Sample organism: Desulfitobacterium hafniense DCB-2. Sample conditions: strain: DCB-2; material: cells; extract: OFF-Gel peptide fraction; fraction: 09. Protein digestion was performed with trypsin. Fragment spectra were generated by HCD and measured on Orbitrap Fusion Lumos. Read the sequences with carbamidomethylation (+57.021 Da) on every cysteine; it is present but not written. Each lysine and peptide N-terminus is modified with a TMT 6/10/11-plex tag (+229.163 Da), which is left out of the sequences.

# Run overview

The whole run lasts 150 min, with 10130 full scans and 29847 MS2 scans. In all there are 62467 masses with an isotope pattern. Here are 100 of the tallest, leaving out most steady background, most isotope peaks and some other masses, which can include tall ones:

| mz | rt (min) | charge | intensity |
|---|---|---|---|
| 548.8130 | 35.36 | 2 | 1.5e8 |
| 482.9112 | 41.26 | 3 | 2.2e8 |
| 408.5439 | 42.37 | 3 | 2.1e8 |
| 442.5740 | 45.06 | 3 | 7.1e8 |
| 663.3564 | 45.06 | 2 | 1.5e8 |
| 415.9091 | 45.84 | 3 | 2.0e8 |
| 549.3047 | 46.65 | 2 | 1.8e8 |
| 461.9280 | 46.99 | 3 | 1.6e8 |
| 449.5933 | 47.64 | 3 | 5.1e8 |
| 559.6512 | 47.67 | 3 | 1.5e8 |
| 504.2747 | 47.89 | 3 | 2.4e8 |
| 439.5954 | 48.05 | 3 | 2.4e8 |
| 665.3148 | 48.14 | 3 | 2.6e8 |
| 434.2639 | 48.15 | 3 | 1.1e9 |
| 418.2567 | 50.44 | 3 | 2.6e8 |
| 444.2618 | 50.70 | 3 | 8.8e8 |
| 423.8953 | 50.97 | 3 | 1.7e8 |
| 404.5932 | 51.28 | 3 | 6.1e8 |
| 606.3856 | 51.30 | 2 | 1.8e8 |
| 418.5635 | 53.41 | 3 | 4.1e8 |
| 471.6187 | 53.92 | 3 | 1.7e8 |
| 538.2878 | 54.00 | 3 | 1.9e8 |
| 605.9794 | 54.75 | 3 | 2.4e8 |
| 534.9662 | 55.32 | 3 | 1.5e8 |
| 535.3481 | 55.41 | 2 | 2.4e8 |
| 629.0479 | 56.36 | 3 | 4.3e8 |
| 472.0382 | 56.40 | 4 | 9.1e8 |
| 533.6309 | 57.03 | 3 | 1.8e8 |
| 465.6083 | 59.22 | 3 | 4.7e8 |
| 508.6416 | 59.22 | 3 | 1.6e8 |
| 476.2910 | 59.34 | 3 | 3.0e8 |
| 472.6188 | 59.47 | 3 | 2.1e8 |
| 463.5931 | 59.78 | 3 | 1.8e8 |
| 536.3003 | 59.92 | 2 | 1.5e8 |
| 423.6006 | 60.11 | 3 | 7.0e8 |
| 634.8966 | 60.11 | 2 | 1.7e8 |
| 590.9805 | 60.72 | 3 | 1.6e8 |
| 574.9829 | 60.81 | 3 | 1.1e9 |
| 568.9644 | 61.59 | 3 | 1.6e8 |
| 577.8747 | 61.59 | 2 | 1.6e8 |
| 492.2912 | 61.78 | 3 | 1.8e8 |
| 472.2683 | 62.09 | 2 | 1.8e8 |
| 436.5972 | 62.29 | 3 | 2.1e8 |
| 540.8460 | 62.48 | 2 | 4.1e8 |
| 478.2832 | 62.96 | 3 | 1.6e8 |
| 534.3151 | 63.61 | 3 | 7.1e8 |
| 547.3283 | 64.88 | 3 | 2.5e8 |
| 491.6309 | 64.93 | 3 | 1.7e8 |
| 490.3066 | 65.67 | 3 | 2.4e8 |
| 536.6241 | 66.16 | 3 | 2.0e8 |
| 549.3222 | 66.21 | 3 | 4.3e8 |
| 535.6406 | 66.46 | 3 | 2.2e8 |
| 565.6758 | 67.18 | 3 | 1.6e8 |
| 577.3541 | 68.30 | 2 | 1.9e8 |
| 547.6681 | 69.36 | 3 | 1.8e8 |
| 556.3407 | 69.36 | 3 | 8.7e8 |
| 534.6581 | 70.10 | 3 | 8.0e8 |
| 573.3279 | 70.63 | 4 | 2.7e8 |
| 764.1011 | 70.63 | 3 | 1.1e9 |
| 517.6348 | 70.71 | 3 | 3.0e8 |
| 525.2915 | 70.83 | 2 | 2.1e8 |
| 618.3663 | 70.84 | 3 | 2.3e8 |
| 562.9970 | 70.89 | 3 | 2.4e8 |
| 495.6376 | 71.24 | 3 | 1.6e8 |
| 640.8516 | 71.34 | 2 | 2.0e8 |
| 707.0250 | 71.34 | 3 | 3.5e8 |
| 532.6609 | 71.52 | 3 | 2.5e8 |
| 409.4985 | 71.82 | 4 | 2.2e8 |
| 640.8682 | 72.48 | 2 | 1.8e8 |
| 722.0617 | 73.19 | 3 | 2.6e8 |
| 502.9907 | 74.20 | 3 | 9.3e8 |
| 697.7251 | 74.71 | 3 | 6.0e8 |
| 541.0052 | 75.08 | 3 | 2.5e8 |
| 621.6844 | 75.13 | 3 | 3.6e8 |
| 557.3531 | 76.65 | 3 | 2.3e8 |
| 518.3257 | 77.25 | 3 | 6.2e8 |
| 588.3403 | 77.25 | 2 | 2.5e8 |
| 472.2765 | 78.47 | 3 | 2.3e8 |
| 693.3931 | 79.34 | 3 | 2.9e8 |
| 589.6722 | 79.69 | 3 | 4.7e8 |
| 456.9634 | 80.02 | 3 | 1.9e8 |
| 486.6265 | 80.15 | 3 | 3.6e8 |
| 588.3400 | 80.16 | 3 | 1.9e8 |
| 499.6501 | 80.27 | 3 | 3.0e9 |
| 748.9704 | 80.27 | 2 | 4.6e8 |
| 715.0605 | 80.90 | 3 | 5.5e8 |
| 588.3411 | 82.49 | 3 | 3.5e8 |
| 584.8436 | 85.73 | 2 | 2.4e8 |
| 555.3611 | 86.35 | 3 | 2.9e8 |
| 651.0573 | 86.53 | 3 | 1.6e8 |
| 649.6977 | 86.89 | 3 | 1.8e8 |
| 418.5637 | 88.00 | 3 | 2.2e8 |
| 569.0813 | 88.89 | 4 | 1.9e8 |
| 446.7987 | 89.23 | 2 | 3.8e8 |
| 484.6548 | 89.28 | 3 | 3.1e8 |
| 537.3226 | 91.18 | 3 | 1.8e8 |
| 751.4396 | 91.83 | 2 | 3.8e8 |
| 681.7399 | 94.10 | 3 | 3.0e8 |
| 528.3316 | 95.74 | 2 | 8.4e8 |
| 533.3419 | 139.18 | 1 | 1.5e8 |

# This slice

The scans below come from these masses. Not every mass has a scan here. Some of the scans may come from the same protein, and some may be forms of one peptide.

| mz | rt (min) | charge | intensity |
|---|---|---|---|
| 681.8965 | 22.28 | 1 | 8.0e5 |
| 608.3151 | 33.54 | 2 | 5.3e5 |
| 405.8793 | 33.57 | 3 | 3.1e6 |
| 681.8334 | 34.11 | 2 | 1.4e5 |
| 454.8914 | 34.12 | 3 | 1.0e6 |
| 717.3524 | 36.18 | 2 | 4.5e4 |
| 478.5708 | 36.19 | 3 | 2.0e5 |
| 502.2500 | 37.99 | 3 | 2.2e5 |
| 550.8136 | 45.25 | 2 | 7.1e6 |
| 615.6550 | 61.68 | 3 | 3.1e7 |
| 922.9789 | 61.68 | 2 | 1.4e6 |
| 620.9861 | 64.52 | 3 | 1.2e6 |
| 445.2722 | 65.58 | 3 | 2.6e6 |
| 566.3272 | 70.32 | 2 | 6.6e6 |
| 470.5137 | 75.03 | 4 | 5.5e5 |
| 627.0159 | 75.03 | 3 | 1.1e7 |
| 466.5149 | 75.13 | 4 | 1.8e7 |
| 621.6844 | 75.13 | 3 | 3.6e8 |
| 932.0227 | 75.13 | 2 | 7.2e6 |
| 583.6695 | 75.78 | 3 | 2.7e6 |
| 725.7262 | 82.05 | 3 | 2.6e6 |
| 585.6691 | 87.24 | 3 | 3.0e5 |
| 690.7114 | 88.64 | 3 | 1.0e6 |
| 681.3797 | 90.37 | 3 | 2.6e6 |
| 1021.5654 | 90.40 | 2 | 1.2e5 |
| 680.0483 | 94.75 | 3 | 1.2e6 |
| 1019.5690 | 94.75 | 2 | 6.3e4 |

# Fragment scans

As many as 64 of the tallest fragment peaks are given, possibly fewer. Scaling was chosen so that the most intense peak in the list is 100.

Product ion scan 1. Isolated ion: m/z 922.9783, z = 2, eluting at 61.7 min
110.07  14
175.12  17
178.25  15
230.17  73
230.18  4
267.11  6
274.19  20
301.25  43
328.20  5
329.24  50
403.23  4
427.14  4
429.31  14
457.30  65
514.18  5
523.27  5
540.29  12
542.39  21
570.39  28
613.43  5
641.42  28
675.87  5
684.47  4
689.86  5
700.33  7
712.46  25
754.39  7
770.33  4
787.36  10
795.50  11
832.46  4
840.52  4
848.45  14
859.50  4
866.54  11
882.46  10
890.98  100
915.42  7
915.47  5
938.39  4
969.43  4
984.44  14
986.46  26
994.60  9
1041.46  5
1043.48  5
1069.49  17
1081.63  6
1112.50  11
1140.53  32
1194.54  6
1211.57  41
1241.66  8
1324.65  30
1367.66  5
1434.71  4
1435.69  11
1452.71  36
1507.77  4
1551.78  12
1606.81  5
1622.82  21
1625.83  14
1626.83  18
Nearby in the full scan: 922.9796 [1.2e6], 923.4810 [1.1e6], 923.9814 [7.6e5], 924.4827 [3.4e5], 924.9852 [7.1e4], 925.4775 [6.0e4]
Identified fragments: 175.12 y1; 274.19 y2; 403.23 y3; 540.29 y4; 700.33 y5; 787.36 y6; 915.42 y7; 986.46 y8; 329.24 b1; 457.30 b2; 570.39 b3; 641.42 b4; 712.46 b5; 859.50 b6; 523.27 y4-NH3; 770.33 y6-NH3; 969.43 y8-NH3; 1069.49 y9-CH4SO; 1140.53 y10-CH4SO; 1211.57 y11-CH4SO; 1324.65 y12-CH4SO; 1452.71 y13-CH4SO; 795.50 b6-CH4SO; 866.54 b7-CH4SO; 994.60 b8-CH4SO; 1081.63 b9-CH4SO; 1241.66 b10-CH4SO; 1507.77 b12-CH4SO; 301.25 a1; 429.31 a2; 542.39 a3; 613.43 a4; 684.47 a5; 890.98 prec-CH4SO 2+; 427.14 internal CHE; 514.18 internal SCHE; 110.07 imm H; 230.17 whole tag
Call: VQLAAM[+15.9949]AQSCHEVR
Certainty: near certain, 99%
Other contenders: none
Protein: Adenosylhomocysteinase (ahcY, B8G010)

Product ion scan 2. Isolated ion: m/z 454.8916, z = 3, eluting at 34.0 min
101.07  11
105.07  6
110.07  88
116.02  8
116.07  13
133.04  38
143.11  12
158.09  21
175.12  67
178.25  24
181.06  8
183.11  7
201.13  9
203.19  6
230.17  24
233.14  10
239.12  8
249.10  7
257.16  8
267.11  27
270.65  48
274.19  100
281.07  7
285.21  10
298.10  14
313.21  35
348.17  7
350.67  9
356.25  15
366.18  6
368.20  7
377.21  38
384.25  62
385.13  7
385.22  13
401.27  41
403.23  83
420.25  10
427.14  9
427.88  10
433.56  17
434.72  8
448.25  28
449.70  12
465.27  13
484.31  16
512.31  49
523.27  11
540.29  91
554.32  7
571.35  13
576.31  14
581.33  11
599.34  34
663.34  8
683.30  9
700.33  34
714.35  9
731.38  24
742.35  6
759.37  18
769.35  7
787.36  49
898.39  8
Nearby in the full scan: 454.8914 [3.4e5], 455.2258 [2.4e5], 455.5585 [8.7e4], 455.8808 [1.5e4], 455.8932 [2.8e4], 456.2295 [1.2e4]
Compared with scan 1, this peptide measures about 482.29 Da lighter. Shared peaks include that scan's y1, y2, y3, y4, y5 and y6. Moved by the same mass: scan 1's b6 to 377.21 (b1 here).
Identified fragments: 175.12 y1; 274.19 y2; 403.23 y3; 540.29 y4; 270.65 y4 2+; 700.33 y5; 350.67 y5 2+; 787.36 y6; 377.21 b1; 448.25 b2; 576.31 b3; 663.34 b4; 158.09 y1-NH3; 257.16 y2-NH3; 385.22 y3-H2O; 523.27 y4-NH3; 683.30 y5-NH3; 769.35 y6-H2O; 898.39 y7-NH3; 449.70 y7-NH3 2+; 384.25 b2-CH4SO; 512.31 b3-CH4SO; 599.34 b4-CH4SO; 759.37 b5-CH4SO; 420.25 a2; 433.56 prec-CH4SO 3+; 239.12 internal HE-CO; 249.10 internal HE-H2O; 267.11 internal HE; 298.10 internal CH; 348.17 internal HEV-H2O; 366.18 internal HEV; 385.13 internal SCH; 427.14 internal CHE; 101.07 imm Q; 110.07 imm H; 133.04 imm C(cam); 230.17 whole tag
Call: M[+15.9949]AQSCHEVR
Certainty: near certain, 99%
Other contenders: none
Protein: Adenosylhomocysteinase (ahcY, B8G010)

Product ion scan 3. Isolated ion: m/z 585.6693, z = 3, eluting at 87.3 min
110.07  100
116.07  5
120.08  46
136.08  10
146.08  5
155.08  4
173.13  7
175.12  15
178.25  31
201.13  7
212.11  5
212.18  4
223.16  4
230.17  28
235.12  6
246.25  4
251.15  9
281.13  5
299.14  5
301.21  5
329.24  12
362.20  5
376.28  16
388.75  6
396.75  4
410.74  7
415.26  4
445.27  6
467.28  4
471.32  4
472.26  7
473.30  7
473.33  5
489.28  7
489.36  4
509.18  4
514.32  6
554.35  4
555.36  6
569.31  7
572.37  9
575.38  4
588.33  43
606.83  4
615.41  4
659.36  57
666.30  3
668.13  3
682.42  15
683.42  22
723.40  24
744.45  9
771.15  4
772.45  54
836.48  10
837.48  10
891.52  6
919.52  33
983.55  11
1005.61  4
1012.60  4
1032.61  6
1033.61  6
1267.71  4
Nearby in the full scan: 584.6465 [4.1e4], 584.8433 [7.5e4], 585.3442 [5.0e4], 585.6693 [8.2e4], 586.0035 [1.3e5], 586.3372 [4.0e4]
Identified fragments: 175.12 y1; 489.28 y4; 723.40 y6; 362.20 y6 2+; 836.48 y7; 983.55 y8; 301.21 b1; 473.30 b3; 588.33 b4; 659.36 b5; 772.45 b6; 919.52 b7; 1032.61 b8; 472.26 y4-NH3; 569.31 y5-NH3; 744.45 a6; 891.52 a7; 173.13 internal SL-CO; 201.13 internal SL; 212.11 internal PN; 223.16 internal LH-CO; 235.12 internal HP; 251.15 internal LH; 281.13 internal PNS-H2O; 299.14 internal PNS; 110.07 imm H; 120.08 imm F; 230.17 whole tag; 837.48 y7 13C; 1033.61 b8 13C
Call: ATADALFLHPNSLR
Certainty: near certain, 99%
Other contenders: none
Protein: Transcriptional regulator, CdaR (Dhaf_4574, B8FWS7)

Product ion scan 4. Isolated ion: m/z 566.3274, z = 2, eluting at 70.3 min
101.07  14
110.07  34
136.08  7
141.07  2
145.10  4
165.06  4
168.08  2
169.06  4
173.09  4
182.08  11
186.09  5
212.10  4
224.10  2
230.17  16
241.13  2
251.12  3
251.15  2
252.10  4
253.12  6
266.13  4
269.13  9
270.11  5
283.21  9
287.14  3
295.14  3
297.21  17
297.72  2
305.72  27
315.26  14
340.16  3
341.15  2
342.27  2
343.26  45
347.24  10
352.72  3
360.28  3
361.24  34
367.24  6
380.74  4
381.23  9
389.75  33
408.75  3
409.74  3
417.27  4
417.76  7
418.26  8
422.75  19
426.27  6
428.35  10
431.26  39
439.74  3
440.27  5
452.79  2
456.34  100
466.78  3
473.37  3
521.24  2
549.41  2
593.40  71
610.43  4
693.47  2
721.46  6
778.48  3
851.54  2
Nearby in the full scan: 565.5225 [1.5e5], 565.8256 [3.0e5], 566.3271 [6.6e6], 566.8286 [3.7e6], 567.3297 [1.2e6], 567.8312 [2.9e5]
Identified fragments: 182.08 y1; 253.12 y2; 343.26 b1; 456.34 b2; 593.40 b3; 721.46 b4; 361.24 b4 2+; 778.48 b5; 389.75 b5 2+; 440.27 b6 2+; 521.24 y5-H2O; 352.72 b4-NH3 2+; 380.74 b5-H2O 2+; 381.23 b5-NH3 2+; 431.26 b6-H2O 2+; 466.78 b7-H2O 2+; 315.26 a1; 428.35 a2; 693.47 a4; 145.10 internal TA-CO; 173.09 internal TA; 186.09 internal QG; 251.15 internal LH; 266.13 internal HQ; 269.13 internal QGT-H2O; 287.14 internal QGT; 101.07 imm Q; 110.07 imm H; 136.08 imm Y; 230.17 whole tag
Call: LLHQGTAY
Certainty: near certain, 99%
Other contenders: none
Protein: Metallophosphoesterase (Dhaf_3102, B8G064)

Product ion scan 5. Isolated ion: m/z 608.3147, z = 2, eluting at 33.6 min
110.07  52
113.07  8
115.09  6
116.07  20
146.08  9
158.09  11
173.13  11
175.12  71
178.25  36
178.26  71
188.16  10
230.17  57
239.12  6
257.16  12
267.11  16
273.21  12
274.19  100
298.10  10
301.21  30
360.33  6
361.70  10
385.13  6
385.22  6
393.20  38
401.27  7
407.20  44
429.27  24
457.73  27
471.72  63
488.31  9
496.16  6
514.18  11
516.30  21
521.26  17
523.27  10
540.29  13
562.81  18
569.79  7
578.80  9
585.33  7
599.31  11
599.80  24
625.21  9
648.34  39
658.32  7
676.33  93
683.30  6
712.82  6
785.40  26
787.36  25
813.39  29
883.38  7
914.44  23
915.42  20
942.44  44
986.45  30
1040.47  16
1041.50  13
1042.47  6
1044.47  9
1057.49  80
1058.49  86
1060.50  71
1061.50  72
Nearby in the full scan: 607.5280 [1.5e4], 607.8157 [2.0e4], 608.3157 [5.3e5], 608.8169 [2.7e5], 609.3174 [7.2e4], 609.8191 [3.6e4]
Against scan 2, this peptide measures about 147.04 Da lighter. Recurring here: that scan's y1, y2, y4 and y6. Shifted by that mass: scan 2's b2 to 301.21 (b1 here), b3 to 429.27 (b2 here), b4 to 516.30 (b3 here).
Identified fragments: 175.12 y1; 274.19 y2; 540.29 y4; 787.36 y6; 915.42 y7; 301.21 b1; 429.27 b2; 516.30 b3; 676.33 b4; 813.39 b5; 407.20 b5 2+; 942.44 b6; 471.72 b6 2+; 1041.50 b7; 521.26 b7 2+; 158.09 y1-NH3; 257.16 y2-NH3; 385.22 y3-H2O; 523.27 y4-NH3; 683.30 y5-NH3; 658.32 b4-H2O; 273.21 a1; 401.27 a2; 488.31 a3; 648.34 a4; 785.40 a5; 914.44 a6; 599.31 prec-H2O 2+; 599.80 prec-NH3 2+; 239.12 internal HE-CO; 267.11 internal HE; 298.10 internal CH; 385.13 internal SCH; 514.18 internal SCHE; 110.07 imm H; 230.17 whole tag
Call: AQSCHEVR
Certainty: near certain, 99%
Other contenders: none
Protein: Adenosylhomocysteinase (ahcY, B8G010)

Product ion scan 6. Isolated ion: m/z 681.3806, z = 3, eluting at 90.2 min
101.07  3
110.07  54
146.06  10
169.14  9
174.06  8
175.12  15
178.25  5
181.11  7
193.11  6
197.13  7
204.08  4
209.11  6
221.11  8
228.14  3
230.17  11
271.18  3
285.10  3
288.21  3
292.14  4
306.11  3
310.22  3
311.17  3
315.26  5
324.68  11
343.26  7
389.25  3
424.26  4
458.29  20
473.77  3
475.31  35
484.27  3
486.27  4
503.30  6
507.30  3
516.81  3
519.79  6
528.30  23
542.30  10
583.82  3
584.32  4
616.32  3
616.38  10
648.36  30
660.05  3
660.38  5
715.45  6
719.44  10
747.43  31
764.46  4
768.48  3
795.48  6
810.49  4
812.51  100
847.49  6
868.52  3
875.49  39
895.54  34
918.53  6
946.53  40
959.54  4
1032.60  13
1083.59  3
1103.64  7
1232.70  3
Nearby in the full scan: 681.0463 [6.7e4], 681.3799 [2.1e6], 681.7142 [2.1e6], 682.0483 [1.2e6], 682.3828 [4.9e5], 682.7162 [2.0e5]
Identified fragments: 175.12 y1; 288.21 y2; 389.25 y3; 503.30 y4; 616.38 y5; 715.45 y6; 812.51 y7; 959.54 y8; 584.32 y10 2+; 343.26 b1; 458.29 b2; 648.36 b3; 747.43 b4; 875.49 b5; 946.53 b6; 1083.59 b7; 542.30 b7 2+; 271.18 y2-NH3; 486.27 y4-NH3; 795.48 y7-NH3; 895.54 y8-CH4SO; 1032.60 y9-CH4SO; 1103.64 y10-CH4SO; 315.26 a1; 719.44 a4; 847.49 a5; 918.53 a6; 660.05 prec-CH4SO 3+; 169.14 internal PV-CO; 181.11 internal AH-CO; 197.13 internal PV; 209.11 internal AH; 228.14 internal VQ; 285.10 internal HM[+15.9949]; 306.11 internal DW[+3.9949]; 310.22 internal PVL; 424.26 internal PVLN; 101.07 imm Q; 110.07 imm H; 230.17 whole tag; 660.38 prec-CH4SO 3+ 13C
Call: IDW[+3.9949]VQAHM[+15.9949]PVLNTLR
Certainty: very likely, 90%
Other contenders: none
Protein: Adenosylhomocysteinase (ahcY, B8G010)

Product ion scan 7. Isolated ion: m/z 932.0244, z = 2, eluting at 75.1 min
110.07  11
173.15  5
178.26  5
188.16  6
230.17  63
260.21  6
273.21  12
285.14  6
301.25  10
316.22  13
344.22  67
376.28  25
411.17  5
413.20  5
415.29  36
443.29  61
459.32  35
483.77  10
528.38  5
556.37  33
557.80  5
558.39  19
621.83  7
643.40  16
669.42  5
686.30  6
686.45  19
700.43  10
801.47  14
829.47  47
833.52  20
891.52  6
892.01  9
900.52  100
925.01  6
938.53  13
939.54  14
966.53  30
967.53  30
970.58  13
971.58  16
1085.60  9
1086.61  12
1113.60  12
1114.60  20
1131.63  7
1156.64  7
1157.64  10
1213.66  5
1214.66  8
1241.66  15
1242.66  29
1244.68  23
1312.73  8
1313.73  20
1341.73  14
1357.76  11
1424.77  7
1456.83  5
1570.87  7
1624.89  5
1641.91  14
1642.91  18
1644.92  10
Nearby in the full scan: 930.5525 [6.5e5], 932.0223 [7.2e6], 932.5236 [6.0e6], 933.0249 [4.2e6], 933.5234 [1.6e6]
Identified fragments: 376.28 y1; 344.22 b1; 443.29 b2; 556.37 b3; 643.40 b4; 700.43 b5; 829.47 b6; 966.53 b7; 483.77 b7 2+; 1113.60 b8; 1241.66 b9; 459.32 y2-CH4SO; 558.39 y3-CH4SO; 686.45 y4-CH4SO; 833.52 y5-CH4SO; 970.58 y6-CH4SO; 1156.64 y8-CH4SO; 316.22 a1; 415.29 a2; 528.38 a3; 801.47 a6; 938.53 a7; 1085.60 a8; 1213.66 a9; 411.17 internal SGEH; 413.20 internal HFQ; 110.07 imm H; 230.17 whole tag; 939.54 a7 13C; 967.53 b7 13C; 971.58 y6-CH4SO 13C; 1086.61 a8 13C
Call: NVISGEHFQVM[+15.9949]K
Certainty: near certain, 99%
Other contenders: none
Protein: Adenosylhomocysteinase (ahcY, B8G010)

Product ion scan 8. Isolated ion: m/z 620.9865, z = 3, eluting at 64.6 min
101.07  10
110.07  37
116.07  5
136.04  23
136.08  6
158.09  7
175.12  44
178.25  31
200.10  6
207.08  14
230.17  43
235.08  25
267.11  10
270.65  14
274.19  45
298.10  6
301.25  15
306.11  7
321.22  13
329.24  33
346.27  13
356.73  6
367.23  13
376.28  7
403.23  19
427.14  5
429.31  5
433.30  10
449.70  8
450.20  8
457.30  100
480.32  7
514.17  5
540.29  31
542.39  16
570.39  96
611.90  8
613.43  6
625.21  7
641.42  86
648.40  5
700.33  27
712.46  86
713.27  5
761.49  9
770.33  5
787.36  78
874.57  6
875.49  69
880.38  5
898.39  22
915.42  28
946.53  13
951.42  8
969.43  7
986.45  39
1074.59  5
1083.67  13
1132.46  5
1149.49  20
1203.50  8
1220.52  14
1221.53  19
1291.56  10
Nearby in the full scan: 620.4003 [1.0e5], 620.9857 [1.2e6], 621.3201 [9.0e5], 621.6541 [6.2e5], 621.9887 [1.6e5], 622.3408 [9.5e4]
Against scan 1, the neutral mass is about 16.00 Da heavier. Recurring here: that scan's y1, y2, y3, y4, y5, y6, y7 and y8. Shifted by that mass: that scan's b6 to 875.49.
Identified fragments: 175.12 y1; 274.19 y2; 403.23 y3; 540.29 y4; 270.65 y4 2+; 700.33 y5; 787.36 y6; 915.42 y7; 986.45 y8; 1149.49 y9; 1220.52 y10; 1291.56 y11; 329.24 b1; 457.30 b2; 570.39 b3; 641.42 b4; 712.46 b5; 875.49 b6; 946.53 b7; 1074.59 b8; 158.09 y1-NH3; 770.33 y6-NH3; 898.39 y7-NH3; 449.70 y7-NH3 2+; 969.43 y8-NH3; 1132.46 y9-NH3; 1203.50 y10-NH3; 301.25 a1; 429.31 a2; 542.39 a3; 613.43 a4; 200.10 internal AQ; 207.08 internal AM[+31.9898]-CO; 235.08 internal AM[+31.9898]; 267.11 internal HE; 298.10 internal CH; 306.11 internal AAM[+31.9898]; 427.14 internal CHE; 514.17 internal SCHE; 101.07 imm Q; 110.07 imm H; 230.17 whole tag; 450.20 y7-NH3 2+ 13C; 1221.53 y10 13C
Call: VQLAAM[+31.9898]AQSCHEVR
Certainty: very likely, 90%
Other contenders: none
Protein: Adenosylhomocysteinase (ahcY, B8G010)

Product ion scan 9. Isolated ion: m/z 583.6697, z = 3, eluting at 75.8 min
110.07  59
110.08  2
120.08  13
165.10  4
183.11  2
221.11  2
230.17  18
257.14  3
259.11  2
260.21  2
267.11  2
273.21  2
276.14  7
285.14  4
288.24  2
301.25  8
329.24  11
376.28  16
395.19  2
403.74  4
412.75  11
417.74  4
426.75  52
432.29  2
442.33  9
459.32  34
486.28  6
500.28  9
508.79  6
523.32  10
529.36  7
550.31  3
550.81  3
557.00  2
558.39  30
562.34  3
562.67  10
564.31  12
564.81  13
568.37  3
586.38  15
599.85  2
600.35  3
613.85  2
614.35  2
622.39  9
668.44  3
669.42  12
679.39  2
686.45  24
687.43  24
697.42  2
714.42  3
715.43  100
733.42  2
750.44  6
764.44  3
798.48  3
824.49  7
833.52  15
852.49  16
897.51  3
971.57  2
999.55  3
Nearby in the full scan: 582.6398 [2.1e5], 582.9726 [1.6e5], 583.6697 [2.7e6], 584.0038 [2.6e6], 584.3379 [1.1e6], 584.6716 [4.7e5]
Compared with scan 7, this peptide measures about 114.05 Da lighter. Shared peaks include scan 7's y1. Moved by the same mass: scan 7's b2 to 329.24 (b1 here), b3 to 442.33 (b2 here), b4 to 529.36 (b3 here), b5 to 586.38 (b4 here), b6 to 715.43 (b5 here).
Identified fragments: 376.28 y1; 523.32 y2; 622.39 y3; 750.44 y4; 897.51 y5; 329.24 b1; 442.33 b2; 529.36 b3; 586.38 b4; 715.43 b5; 852.49 b6; 426.75 b6 2+; 999.55 b7; 500.28 b7 2+; 564.31 b8 2+; 613.85 b9 2+; 459.32 y2-CH4SO; 686.45 y4-CH4SO; 733.42 y4-NH3; 833.52 y5-CH4SO; 568.37 b4-H2O; 697.42 b5-H2O; 417.74 b6-H2O 2+; 301.25 a1; 558.39 a4; 687.43 a5; 824.49 a6; 971.57 a7; 562.34 prec-CH4SO 3+; 257.14 internal HF-CO; 267.11 internal EH; 276.14 internal FQ; 285.14 internal HF; 110.07 imm H; 120.08 imm F; 230.17 whole tag; 564.81 b8 2+ 13C; 614.35 b9 2+ 13C
Call: VISGEHFQVM[+15.9949]K
Certainty: near certain, 99%
Other contenders: none
Protein: Adenosylhomocysteinase (ahcY, B8G010)

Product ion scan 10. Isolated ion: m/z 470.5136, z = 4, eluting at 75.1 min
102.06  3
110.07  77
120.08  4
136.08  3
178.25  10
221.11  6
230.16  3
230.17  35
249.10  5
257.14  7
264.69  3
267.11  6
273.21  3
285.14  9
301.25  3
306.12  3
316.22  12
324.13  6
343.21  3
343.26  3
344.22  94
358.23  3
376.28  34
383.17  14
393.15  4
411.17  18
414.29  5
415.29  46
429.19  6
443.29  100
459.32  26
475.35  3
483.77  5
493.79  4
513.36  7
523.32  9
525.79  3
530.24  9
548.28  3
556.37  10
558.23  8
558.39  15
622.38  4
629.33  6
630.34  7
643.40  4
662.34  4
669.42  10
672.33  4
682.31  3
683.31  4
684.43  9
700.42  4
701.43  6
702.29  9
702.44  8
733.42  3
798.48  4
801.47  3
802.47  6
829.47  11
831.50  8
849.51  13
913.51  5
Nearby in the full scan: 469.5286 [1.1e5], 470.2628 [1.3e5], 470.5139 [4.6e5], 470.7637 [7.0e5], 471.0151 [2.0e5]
Compared with scan 7, this peptide measures about 15.99 Da heavier. Recurring here: scan 7's b1, b2, b3, b4, b5, b6, b7 2+ and y1.
Identified fragments: 376.28 y1; 913.51 y5; 525.79 y6 2+; 662.34 y9 2+; 344.22 b1; 443.29 b2; 556.37 b3; 643.40 b4; 700.42 b5; 829.47 b6; 483.77 b7 2+; 316.22 a1; 415.29 a2; 801.47 a6; 249.10 internal EH-H2O; 257.14 internal HF-CO; 267.11 internal EH; 285.14 internal HF; 306.12 internal GEH-H2O; 324.13 internal GEH; 411.17 internal SGEH; 102.06 imm E; 110.07 imm H; 120.08 imm F; 230.17 whole tag
Call: NVISGEHFQVM[+31.9898]K
Certainty: very likely, 90%
Other contenders: none
Protein: Adenosylhomocysteinase (ahcY, B8G010)

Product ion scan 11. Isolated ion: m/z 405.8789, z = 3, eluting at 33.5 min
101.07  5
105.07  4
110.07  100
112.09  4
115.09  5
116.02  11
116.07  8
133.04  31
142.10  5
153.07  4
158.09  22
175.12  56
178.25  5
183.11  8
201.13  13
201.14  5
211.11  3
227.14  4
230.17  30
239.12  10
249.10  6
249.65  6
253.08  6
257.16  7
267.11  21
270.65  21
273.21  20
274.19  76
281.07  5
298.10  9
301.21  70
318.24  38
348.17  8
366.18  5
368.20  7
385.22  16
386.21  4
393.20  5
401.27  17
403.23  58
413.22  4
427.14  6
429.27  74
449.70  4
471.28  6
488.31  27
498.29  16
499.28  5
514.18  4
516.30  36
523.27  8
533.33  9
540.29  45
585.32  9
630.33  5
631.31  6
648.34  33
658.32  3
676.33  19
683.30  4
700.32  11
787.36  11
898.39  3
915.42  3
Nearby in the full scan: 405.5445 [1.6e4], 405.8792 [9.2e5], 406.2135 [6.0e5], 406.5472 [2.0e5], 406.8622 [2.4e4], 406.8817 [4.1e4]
Same neutral mass as scan 5, in a different charge state and at about the same time. Recurring here: scan 5's b2, b3, b4, y1, y2, y4, y6 and y7.
Identified fragments: 175.12 y1; 274.19 y2; 403.23 y3; 540.29 y4; 270.65 y4 2+; 700.32 y5; 787.36 y6; 915.42 y7; 301.21 b1; 429.27 b2; 516.30 b3; 676.33 b4; 158.09 y1-NH3; 257.16 y2-NH3; 385.22 y3-H2O; 386.21 y3-NH3; 523.27 y4-NH3; 683.30 y5-NH3; 898.39 y7-NH3; 449.70 y7-NH3 2+; 498.29 b3-H2O; 499.28 b3-NH3; 658.32 b4-H2O; 273.21 a1; 401.27 a2; 488.31 a3; 648.34 a4; 239.12 internal HE-CO; 249.10 internal HE-H2O; 267.11 internal HE; 298.10 internal CH; 348.17 internal HEV-H2O; 366.18 internal HEV; 427.14 internal CHE; 514.18 internal SCHE; 101.07 imm Q; 110.07 imm H; 112.09 imm R-NH3; 133.04 imm C(cam); 230.17 whole tag
Call: AQSCHEVR
Certainty: near certain, 99%
Other contenders: none
Protein: Adenosylhomocysteinase (ahcY, B8G010)

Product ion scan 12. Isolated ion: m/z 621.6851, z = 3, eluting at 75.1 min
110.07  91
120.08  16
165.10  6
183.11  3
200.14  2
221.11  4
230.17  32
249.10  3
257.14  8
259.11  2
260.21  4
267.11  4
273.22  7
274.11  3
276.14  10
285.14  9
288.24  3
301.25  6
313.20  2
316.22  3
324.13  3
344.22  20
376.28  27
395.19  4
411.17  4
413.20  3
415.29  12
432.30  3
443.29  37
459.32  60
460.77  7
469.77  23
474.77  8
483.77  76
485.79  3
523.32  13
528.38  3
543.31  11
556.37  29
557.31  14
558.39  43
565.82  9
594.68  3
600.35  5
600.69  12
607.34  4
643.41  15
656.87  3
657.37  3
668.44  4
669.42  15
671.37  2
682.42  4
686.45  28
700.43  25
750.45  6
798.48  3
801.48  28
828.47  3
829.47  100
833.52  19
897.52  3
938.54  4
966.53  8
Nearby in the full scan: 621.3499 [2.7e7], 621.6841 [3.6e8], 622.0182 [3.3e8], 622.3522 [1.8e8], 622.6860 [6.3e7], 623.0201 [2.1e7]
Same neutral mass as scan 7, at another charge and at about the same time. The peaks in common include that scan's b2, b3, b4, b5, b6, b7, b7 2+ and y1.
Identified fragments: 376.28 y1; 523.32 y2; 750.45 y4; 897.52 y5; 344.22 b1; 443.29 b2; 556.37 b3; 643.41 b4; 700.43 b5; 829.47 b6; 966.53 b7; 483.77 b7 2+; 557.31 b8 2+; 459.32 y2-CH4SO; 558.39 y3-CH4SO; 686.45 y4-CH4SO; 833.52 y5-CH4SO; 682.42 b5-H2O; 474.77 b7-H2O 2+; 316.22 a1; 415.29 a2; 528.38 a3; 801.48 a6; 938.54 a7; 600.35 prec-CH4SO 3+; 249.10 internal EH-H2O; 257.14 internal HF-CO; 267.11 internal EH; 274.11 internal SGE; 276.14 internal FQ; 285.14 internal HF; 324.13 internal GEH; 411.17 internal SGEH; 413.20 internal HFQ; 110.07 imm H; 120.08 imm F; 230.17 whole tag
Call: NVISGEHFQVM[+15.9949]K
Certainty: near certain, 99%
Other contenders: none
Protein: Adenosylhomocysteinase (ahcY, B8G010)

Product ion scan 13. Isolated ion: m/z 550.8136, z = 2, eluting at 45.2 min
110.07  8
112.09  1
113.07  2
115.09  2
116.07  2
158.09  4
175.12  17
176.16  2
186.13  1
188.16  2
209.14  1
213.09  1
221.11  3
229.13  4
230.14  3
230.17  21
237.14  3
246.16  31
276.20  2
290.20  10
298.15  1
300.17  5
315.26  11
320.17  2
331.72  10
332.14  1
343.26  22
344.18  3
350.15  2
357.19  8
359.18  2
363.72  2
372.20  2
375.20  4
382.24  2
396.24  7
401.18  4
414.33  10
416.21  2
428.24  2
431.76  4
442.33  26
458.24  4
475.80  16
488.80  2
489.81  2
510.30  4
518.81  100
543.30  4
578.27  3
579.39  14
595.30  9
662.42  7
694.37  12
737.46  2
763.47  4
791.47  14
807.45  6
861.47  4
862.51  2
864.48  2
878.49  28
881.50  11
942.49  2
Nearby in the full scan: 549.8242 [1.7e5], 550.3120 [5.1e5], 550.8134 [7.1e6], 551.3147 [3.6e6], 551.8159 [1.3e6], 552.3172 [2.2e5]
Identified fragments: 175.12 y1; 246.16 y2; 375.20 y3; 343.26 b1; 442.33 b2; 579.39 b3; 363.72 b4 2+; 428.24 b5 2+; 158.09 y1-NH3; 229.13 y2-NH3; 357.19 y3-H2O; 458.24 y4-CH4SO; 595.30 y5-CH4SO; 694.37 y6-CH4SO; 662.42 b4-CH4SO; 791.47 b5-CH4SO; 862.51 b6-CH4SO; 315.26 a1; 414.33 a2; 518.81 prec-CH4SO 2+; 110.07 imm H; 112.09 imm R-NH3; 230.17 whole tag
Call: LVHM[+15.9949]EAR
Certainty: near certain, 99%
Other contenders: none
Protein: Chaperone protein ClpB (clpB, B8FXB9)

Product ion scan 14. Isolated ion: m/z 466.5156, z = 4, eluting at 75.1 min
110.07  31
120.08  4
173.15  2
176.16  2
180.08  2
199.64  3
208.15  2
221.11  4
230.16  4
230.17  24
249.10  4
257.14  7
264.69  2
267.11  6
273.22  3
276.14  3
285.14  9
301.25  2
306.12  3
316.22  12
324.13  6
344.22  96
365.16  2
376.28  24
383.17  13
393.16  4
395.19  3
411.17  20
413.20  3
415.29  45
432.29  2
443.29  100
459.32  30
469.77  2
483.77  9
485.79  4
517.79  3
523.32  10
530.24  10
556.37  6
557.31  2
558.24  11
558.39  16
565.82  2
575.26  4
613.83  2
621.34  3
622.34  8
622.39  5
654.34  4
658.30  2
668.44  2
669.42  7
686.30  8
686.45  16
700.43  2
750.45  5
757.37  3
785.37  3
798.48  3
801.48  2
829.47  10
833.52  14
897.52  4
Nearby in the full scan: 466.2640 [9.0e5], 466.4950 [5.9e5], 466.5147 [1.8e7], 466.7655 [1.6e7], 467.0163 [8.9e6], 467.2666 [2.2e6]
The same neutral mass as scan 12, at another charge and at about the same time. The peaks in common include that scan's b5, b6, b7 2+, b8 2+, y1, y2, y4 and y5.
Identified fragments: 376.28 y1; 523.32 y2; 622.39 y3; 750.45 y4; 897.52 y5; 517.79 y6 2+; 654.34 y9 2+; 344.22 b1; 443.29 b2; 556.37 b3; 700.43 b5; 829.47 b6; 483.77 b7 2+; 557.31 b8 2+; 621.34 b9 2+; 459.32 y2-CH4SO; 558.39 y3-CH4SO; 686.45 y4-CH4SO; 833.52 y5-CH4SO; 485.79 y6-CH4SO 2+; 622.34 y9-CH4SO 2+; 316.22 a1; 415.29 a2; 801.48 a6; 249.10 internal EH-H2O; 257.14 internal HF-CO; 267.11 internal EH; 276.14 internal FQ; 285.14 internal HF; 306.12 internal GEH-H2O; 324.13 internal GEH; 411.17 internal SGEH; 413.20 internal HFQ; 110.07 imm H; 120.08 imm F; 230.17 whole tag
Call: NVISGEHFQVM[+15.9949]K
Certainty: near certain, 99%
Other contenders: none
Protein: Adenosylhomocysteinase (ahcY, B8G010)

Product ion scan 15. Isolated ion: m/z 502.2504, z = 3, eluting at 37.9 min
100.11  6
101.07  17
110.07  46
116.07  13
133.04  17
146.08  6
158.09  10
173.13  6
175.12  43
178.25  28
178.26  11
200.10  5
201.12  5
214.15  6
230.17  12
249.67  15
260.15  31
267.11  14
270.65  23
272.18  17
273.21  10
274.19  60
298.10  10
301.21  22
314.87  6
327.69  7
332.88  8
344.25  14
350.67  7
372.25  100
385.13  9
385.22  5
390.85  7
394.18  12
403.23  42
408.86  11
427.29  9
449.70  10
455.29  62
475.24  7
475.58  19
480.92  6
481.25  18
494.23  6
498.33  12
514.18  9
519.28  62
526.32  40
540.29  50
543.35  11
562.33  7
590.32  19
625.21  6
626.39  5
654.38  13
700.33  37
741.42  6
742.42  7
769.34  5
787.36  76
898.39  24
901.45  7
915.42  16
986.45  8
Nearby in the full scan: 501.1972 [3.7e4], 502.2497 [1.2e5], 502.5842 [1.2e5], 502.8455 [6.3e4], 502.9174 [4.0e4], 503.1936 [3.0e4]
Against scan 2, the neutral mass is about 142.08 Da heavier. Recurring here: scan 2's y1, y2, y3, y4, y4 2+, y5, y5 2+ and y6. Moved by the same mass: scan 2's b1 to 519.28 (b3 here), b2 to 590.32 (b4 here).
Identified fragments: 175.12 y1; 274.19 y2; 403.23 y3; 540.29 y4; 270.65 y4 2+; 700.33 y5; 350.67 y5 2+; 787.36 y6; 394.18 y6 2+; 915.42 y7; 986.45 y8; 301.21 b1; 372.25 b2; 519.28 b3; 590.32 b4; 158.09 y1-NH3; 385.22 y3-H2O; 769.34 y6-H2O; 898.39 y7-NH3; 449.70 y7-NH3 2+; 455.29 b3-CH4SO; 526.32 b4-CH4SO; 654.38 b5-CH4SO; 741.42 b6-CH4SO; 901.45 b7-CH4SO; 273.21 a1; 344.25 a2; 562.33 a4; 480.92 prec-CH4SO 3+; 200.10 internal AQ; 267.11 internal HE; 298.10 internal CH; 385.13 internal SCH; 514.18 internal SCHE; 101.07 imm Q; 110.07 imm H; 133.04 imm C(cam); 230.17 whole tag
Call: AAM[+15.9949]AQSCHEVR
Certainty: near certain, 99%
Other contenders: none
Protein: Adenosylhomocysteinase (ahcY, B8G010)

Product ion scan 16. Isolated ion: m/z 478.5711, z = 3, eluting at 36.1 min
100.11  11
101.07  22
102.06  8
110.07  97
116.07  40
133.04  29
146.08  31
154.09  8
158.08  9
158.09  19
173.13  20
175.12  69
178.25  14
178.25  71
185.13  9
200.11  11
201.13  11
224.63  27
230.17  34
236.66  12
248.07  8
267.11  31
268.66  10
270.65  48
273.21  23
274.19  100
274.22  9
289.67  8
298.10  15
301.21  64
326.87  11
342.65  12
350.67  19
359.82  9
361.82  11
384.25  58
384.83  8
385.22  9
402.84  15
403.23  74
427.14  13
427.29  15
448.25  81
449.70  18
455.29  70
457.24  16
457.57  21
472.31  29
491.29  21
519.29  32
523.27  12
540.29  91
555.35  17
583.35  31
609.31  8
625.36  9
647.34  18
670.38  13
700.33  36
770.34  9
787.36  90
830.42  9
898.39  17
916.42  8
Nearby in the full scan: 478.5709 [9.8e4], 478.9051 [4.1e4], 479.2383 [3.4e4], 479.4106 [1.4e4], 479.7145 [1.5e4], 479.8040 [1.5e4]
Against scan 15, this peptide measures about 71.04 Da lighter. Shared peaks include that scan's y1, y2, y3, y4, y4 2+, y5, y5 2+ and y6. Moved by the same mass: that scan's b3 to 448.25 (b2 here), b4 to 519.29 (b3 here).
Identified fragments: 175.12 y1; 274.19 y2; 403.23 y3; 540.29 y4; 270.65 y4 2+; 700.33 y5; 350.67 y5 2+; 787.36 y6; 301.21 b1; 448.25 b2; 519.29 b3; 647.34 b4; 158.09 y1-NH3; 385.22 y3-H2O; 523.27 y4-NH3; 898.39 y7-NH3; 449.70 y7-NH3 2+; 384.25 b2-CH4SO; 455.29 b3-CH4SO; 583.35 b4-CH4SO; 670.38 b5-CH4SO; 830.42 b6-CH4SO; 273.21 a1; 491.29 a3; 457.24 prec-CH4SO 3+; 200.11 internal AQ; 248.07 internal SC; 267.11 internal HE; 298.10 internal CH; 427.14 internal CHE; 101.07 imm Q; 102.06 imm E; 110.07 imm H; 133.04 imm C(cam); 230.17 whole tag; 457.57 prec-CH4SO 3+ 13C
Call: AM[+15.9949]AQSCHEVR
Certainty: near certain, 99%
Other contenders: none
Protein: Adenosylhomocysteinase (ahcY, B8G010)

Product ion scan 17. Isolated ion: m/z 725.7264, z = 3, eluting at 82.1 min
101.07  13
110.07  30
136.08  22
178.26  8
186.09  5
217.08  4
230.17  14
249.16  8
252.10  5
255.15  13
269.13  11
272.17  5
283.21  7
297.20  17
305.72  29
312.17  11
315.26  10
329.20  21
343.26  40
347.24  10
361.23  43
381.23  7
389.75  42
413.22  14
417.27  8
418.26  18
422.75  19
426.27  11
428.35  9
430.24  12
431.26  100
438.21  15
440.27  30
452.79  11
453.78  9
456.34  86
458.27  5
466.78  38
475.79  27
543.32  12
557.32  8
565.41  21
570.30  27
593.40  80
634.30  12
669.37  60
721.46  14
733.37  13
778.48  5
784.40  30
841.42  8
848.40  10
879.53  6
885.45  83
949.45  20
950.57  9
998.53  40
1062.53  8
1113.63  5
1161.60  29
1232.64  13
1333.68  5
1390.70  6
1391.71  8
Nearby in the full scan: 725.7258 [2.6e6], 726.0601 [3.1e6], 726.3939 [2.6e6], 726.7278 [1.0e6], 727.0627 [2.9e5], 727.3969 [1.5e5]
Relative to scan 4, this peptide measures about 1043.52 Da heavier. Recurring here: that scan's b1, b2, b3, b4, b4 2+, b5, b5 2+ and b6 2+.
Identified fragments: 272.17 y2; 329.20 y3; 430.24 y4; 634.30 y6; 733.37 y7; 848.40 y8; 949.45 y9; 1062.53 y10; 343.26 b1; 456.34 b2; 593.40 b3; 297.20 b3 2+; 721.46 b4; 361.23 b4 2+; 778.48 b5; 389.75 b5 2+; 879.53 b6; 440.27 b6 2+; 950.57 b7; 475.79 b7 2+; 1113.63 b8; 557.32 b8 2+; 255.15 y2-NH3; 312.17 y3-NH3; 413.22 y4-NH3; 570.30 y6-CH4SO; 669.37 y7-CH4SO; 784.40 y8-CH4SO; 885.45 y9-CH4SO; 998.53 y10-CH4SO; 1161.60 y11-CH4SO; 1232.64 y12-CH4SO; 1333.68 y13-CH4SO; 1390.70 y14-CH4SO; 381.23 b5-NH3 2+; 431.26 b6-H2O 2+; 466.78 b7-H2O 2+; 315.26 a1; 428.35 a2; 565.41 a3; 186.09 internal QG; 217.08 internal TD; 101.07 imm Q; 110.07 imm H; 136.08 imm Y; 230.17 whole tag; 1391.71 y14-CH4SO 13C
Call: LLHQGTAYITDVGM[+15.9949]TGPR
Certainty: near certain, 99%
Other contenders: none
Protein: Metallophosphoesterase (Dhaf_3102, B8G064)

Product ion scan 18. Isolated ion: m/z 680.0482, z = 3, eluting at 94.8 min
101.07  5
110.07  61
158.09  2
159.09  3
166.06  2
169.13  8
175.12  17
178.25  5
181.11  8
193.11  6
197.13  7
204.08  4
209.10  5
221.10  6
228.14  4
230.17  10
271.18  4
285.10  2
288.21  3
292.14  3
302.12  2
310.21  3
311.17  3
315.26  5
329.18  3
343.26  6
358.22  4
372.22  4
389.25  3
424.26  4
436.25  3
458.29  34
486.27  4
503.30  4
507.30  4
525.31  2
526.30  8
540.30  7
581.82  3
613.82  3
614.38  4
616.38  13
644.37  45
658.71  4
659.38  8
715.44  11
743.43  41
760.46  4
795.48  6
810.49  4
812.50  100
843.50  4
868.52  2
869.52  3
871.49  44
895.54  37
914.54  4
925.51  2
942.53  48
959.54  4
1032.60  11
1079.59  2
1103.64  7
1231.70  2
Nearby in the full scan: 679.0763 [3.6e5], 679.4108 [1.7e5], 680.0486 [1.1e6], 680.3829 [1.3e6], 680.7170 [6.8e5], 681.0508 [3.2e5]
Compared with scan 6, this peptide measures about 4.00 Da lighter. The peaks in common include that scan's y1, y2, y3, y4, y5, y6, y7 and y8. Shifted by that mass: that scan's b3 to 644.37, b4 to 743.43, b5 to 871.49, b6 to 942.53, b7 to 1079.59.
Identified fragments: 175.12 y1; 288.21 y2; 389.25 y3; 503.30 y4; 616.38 y5; 715.44 y6; 812.50 y7; 959.54 y8; 343.26 b1; 458.29 b2; 644.37 b3; 743.43 b4; 871.49 b5; 942.53 b6; 1079.59 b7; 540.30 b7 2+; 613.82 b8 2+; 158.09 y1-NH3; 271.18 y2-NH3; 486.27 y4-NH3; 795.48 y7-NH3; 895.54 y8-CH4SO; 1032.60 y9-CH4SO; 1103.64 y10-CH4SO; 1231.70 y11-CH4SO; 925.51 b6-NH3; 315.26 a1; 843.50 a5; 914.54 a6; 658.71 prec-CH4SO 3+; 169.13 internal PV-CO; 181.11 internal AH-CO; 197.13 internal PV; 209.10 internal AH; 228.14 internal VQ; 285.10 internal HM[+15.9949]; 302.12 internal DW; 310.21 internal PVL; 311.17 internal LNT-H2O; 329.18 internal LNT; 424.26 internal PVLN; 525.31 internal PVLNT; 101.07 imm Q; 110.07 imm H; 159.09 imm W; 230.17 whole tag
Call: IDWVQAHM[+15.9949]PVLNTLR
Certainty: near certain, 99%
Other contenders: none
Protein: Adenosylhomocysteinase (ahcY, B8G010)

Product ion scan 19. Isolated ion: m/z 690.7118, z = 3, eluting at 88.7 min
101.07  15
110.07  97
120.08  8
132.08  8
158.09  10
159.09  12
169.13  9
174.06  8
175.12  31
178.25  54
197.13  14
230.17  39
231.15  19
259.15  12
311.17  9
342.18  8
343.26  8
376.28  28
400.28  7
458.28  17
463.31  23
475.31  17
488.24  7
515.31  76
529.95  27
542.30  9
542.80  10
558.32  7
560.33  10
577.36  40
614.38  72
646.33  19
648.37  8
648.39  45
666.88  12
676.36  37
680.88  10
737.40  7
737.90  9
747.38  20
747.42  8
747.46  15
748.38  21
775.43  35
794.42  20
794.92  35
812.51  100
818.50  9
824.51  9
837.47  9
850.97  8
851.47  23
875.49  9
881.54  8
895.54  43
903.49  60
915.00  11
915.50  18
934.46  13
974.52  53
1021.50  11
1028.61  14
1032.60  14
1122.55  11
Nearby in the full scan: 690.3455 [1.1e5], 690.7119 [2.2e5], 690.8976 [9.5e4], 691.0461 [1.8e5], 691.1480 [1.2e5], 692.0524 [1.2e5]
Against scan 18, this peptide measures about 31.99 Da heavier. Shared peaks include scan 18's b1, b2, y1 and y7. Moved by the same mass: scan 18's b3 to 676.36, b4 to 775.43, b5 to 903.49, b6 to 974.52.
Identified fragments: 175.12 y1; 812.51 y7; 343.26 b1; 458.28 b2; 676.36 b3; 775.43 b4; 903.49 b5; 974.52 b6; 158.09 y1-NH3; 895.54 y8-CH4SO; 1032.60 y9-CH4SO; 648.37 a3; 875.49 a5; 101.07 imm Q; 110.07 imm H; 159.09 imm W; 230.17 whole tag
Call: IDW[+31.9898]VQAHM[+15.9949]PVLNTLR
Certainty: very likely, 85%
Other contenders: IDW[+31.9898]VQAH[+15.9949]MPVLNTLR (long shot, 5%)
Protein: Adenosylhomocysteinase (ahcY, B8G010)

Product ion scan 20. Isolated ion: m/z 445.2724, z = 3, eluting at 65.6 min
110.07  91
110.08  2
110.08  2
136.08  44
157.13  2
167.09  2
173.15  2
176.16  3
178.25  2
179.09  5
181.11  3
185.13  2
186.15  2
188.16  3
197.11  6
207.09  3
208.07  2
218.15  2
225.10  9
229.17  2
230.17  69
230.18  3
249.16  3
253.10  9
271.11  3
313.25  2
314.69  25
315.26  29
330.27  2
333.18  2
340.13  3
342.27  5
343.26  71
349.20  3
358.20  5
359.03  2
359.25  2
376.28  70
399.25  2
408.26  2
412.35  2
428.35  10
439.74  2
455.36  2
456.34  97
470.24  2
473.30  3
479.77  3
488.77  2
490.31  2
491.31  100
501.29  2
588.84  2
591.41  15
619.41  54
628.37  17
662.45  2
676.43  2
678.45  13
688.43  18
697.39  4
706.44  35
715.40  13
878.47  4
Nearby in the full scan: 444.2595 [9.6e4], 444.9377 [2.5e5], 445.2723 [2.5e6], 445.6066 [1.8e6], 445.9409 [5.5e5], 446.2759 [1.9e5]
Identified fragments: 376.28 y1; 491.31 y2; 628.37 y3; 314.69 y3 2+; 715.40 y4; 358.20 y4 2+; 878.47 y5; 439.74 y5 2+; 343.26 b1; 456.34 b2; 619.41 b3; 706.44 b4; 479.77 b6 2+; 359.25 y1-NH3; 473.30 y2-H2O; 697.39 y4-H2O; 349.20 y4-H2O 2+; 688.43 b4-H2O; 315.26 a1; 428.35 a2; 591.41 a3; 678.45 a4; 197.11 internal SH-CO; 207.09 internal SH-H2O; 225.10 internal SH; 253.10 internal HD; 340.13 internal SHD; 110.07 imm H; 136.08 imm Y; 230.17 whole tag
Call: ILYSHDK
Certainty: near certain, 99%
Other contenders: none
Protein: Transcriptional regulator, CdaR (Dhaf_4574, B8FWS7)

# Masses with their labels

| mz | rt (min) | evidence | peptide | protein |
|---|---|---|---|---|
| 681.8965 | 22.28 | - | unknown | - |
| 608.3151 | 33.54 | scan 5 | AQSCHEVR | ahcY |
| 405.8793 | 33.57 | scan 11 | AQSCHEVR | ahcY |
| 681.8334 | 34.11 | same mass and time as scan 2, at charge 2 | M[+15.9949]AQSCHEVR | ahcY |
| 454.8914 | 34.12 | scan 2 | M[+15.9949]AQSCHEVR | ahcY |
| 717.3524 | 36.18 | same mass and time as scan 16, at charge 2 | AM[+15.9949]AQSCHEVR | ahcY |
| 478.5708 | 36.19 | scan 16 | AM[+15.9949]AQSCHEVR | ahcY |
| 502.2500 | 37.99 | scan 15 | AAM[+15.9949]AQSCHEVR | ahcY |
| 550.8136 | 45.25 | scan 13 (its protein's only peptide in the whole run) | LVHM[+15.9949]EAR | clpB (rests on one peptide) |
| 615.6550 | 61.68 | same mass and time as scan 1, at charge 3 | VQLAAM[+15.9949]AQSCHEVR | ahcY |
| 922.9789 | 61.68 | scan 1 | VQLAAM[+15.9949]AQSCHEVR | ahcY |
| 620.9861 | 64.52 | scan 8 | VQLAAM[+31.9898]AQSCHEVR | ahcY |
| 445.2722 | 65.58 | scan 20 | ILYSHDK | Transcriptional regulator, CdaR (B8FWS7) |
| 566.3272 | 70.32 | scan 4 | LLHQGTAY | Metallophosphoesterase (B8G064) |
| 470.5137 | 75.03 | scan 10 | NVISGEHFQVM[+31.9898]K | ahcY |
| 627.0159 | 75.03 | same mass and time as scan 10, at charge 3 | NVISGEHFQVM[+31.9898]K | ahcY |
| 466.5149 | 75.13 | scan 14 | NVISGEHFQVM[+15.9949]K | ahcY |
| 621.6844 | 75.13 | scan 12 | NVISGEHFQVM[+15.9949]K | ahcY |
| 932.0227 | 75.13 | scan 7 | NVISGEHFQVM[+15.9949]K | ahcY |
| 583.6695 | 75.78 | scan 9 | VISGEHFQVM[+15.9949]K | ahcY |
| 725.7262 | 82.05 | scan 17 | LLHQGTAYITDVGM[+15.9949]TGPR | Metallophosphoesterase (B8G064) |
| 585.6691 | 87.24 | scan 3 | ATADALFLHPNSLR | Transcriptional regulator, CdaR (B8FWS7) |
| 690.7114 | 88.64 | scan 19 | IDW[+31.9898]VQAHM[+15.9949]PVLNTLR (site uncertain) | ahcY |
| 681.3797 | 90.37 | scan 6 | IDW[+3.9949]VQAHM[+15.9949]PVLNTLR | ahcY |
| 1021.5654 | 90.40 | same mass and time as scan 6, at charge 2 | IDW[+3.9949]VQAHM[+15.9949]PVLNTLR | ahcY |
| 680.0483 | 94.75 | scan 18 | IDWVQAHM[+15.9949]PVLNTLR | ahcY |
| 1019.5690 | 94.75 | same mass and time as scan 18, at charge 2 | IDWVQAHM[+15.9949]PVLNTLR | ahcY |

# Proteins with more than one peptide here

- Scans 1, 2, 5, 6, 7, 8, 9, 10, 11, 12, 14, 15, 16, 18 and 19: 8 peptides of Adenosylhomocysteinase (ahcY, B8G010). These scans cover residues 30-44, 285-296 and 314-327 of its 428 residues.
- Scans 3 and 20: 2 peptides of Transcriptional regulator, CdaR (Dhaf_4574, B8FWS7). These scans cover residues 309-315 and 355-368 of its 407 residues.
- Scans 4 and 17: 2 peptides of Metallophosphoesterase (Dhaf_3102, B8G064). These scans cover residues 185-202 of its 259 residues.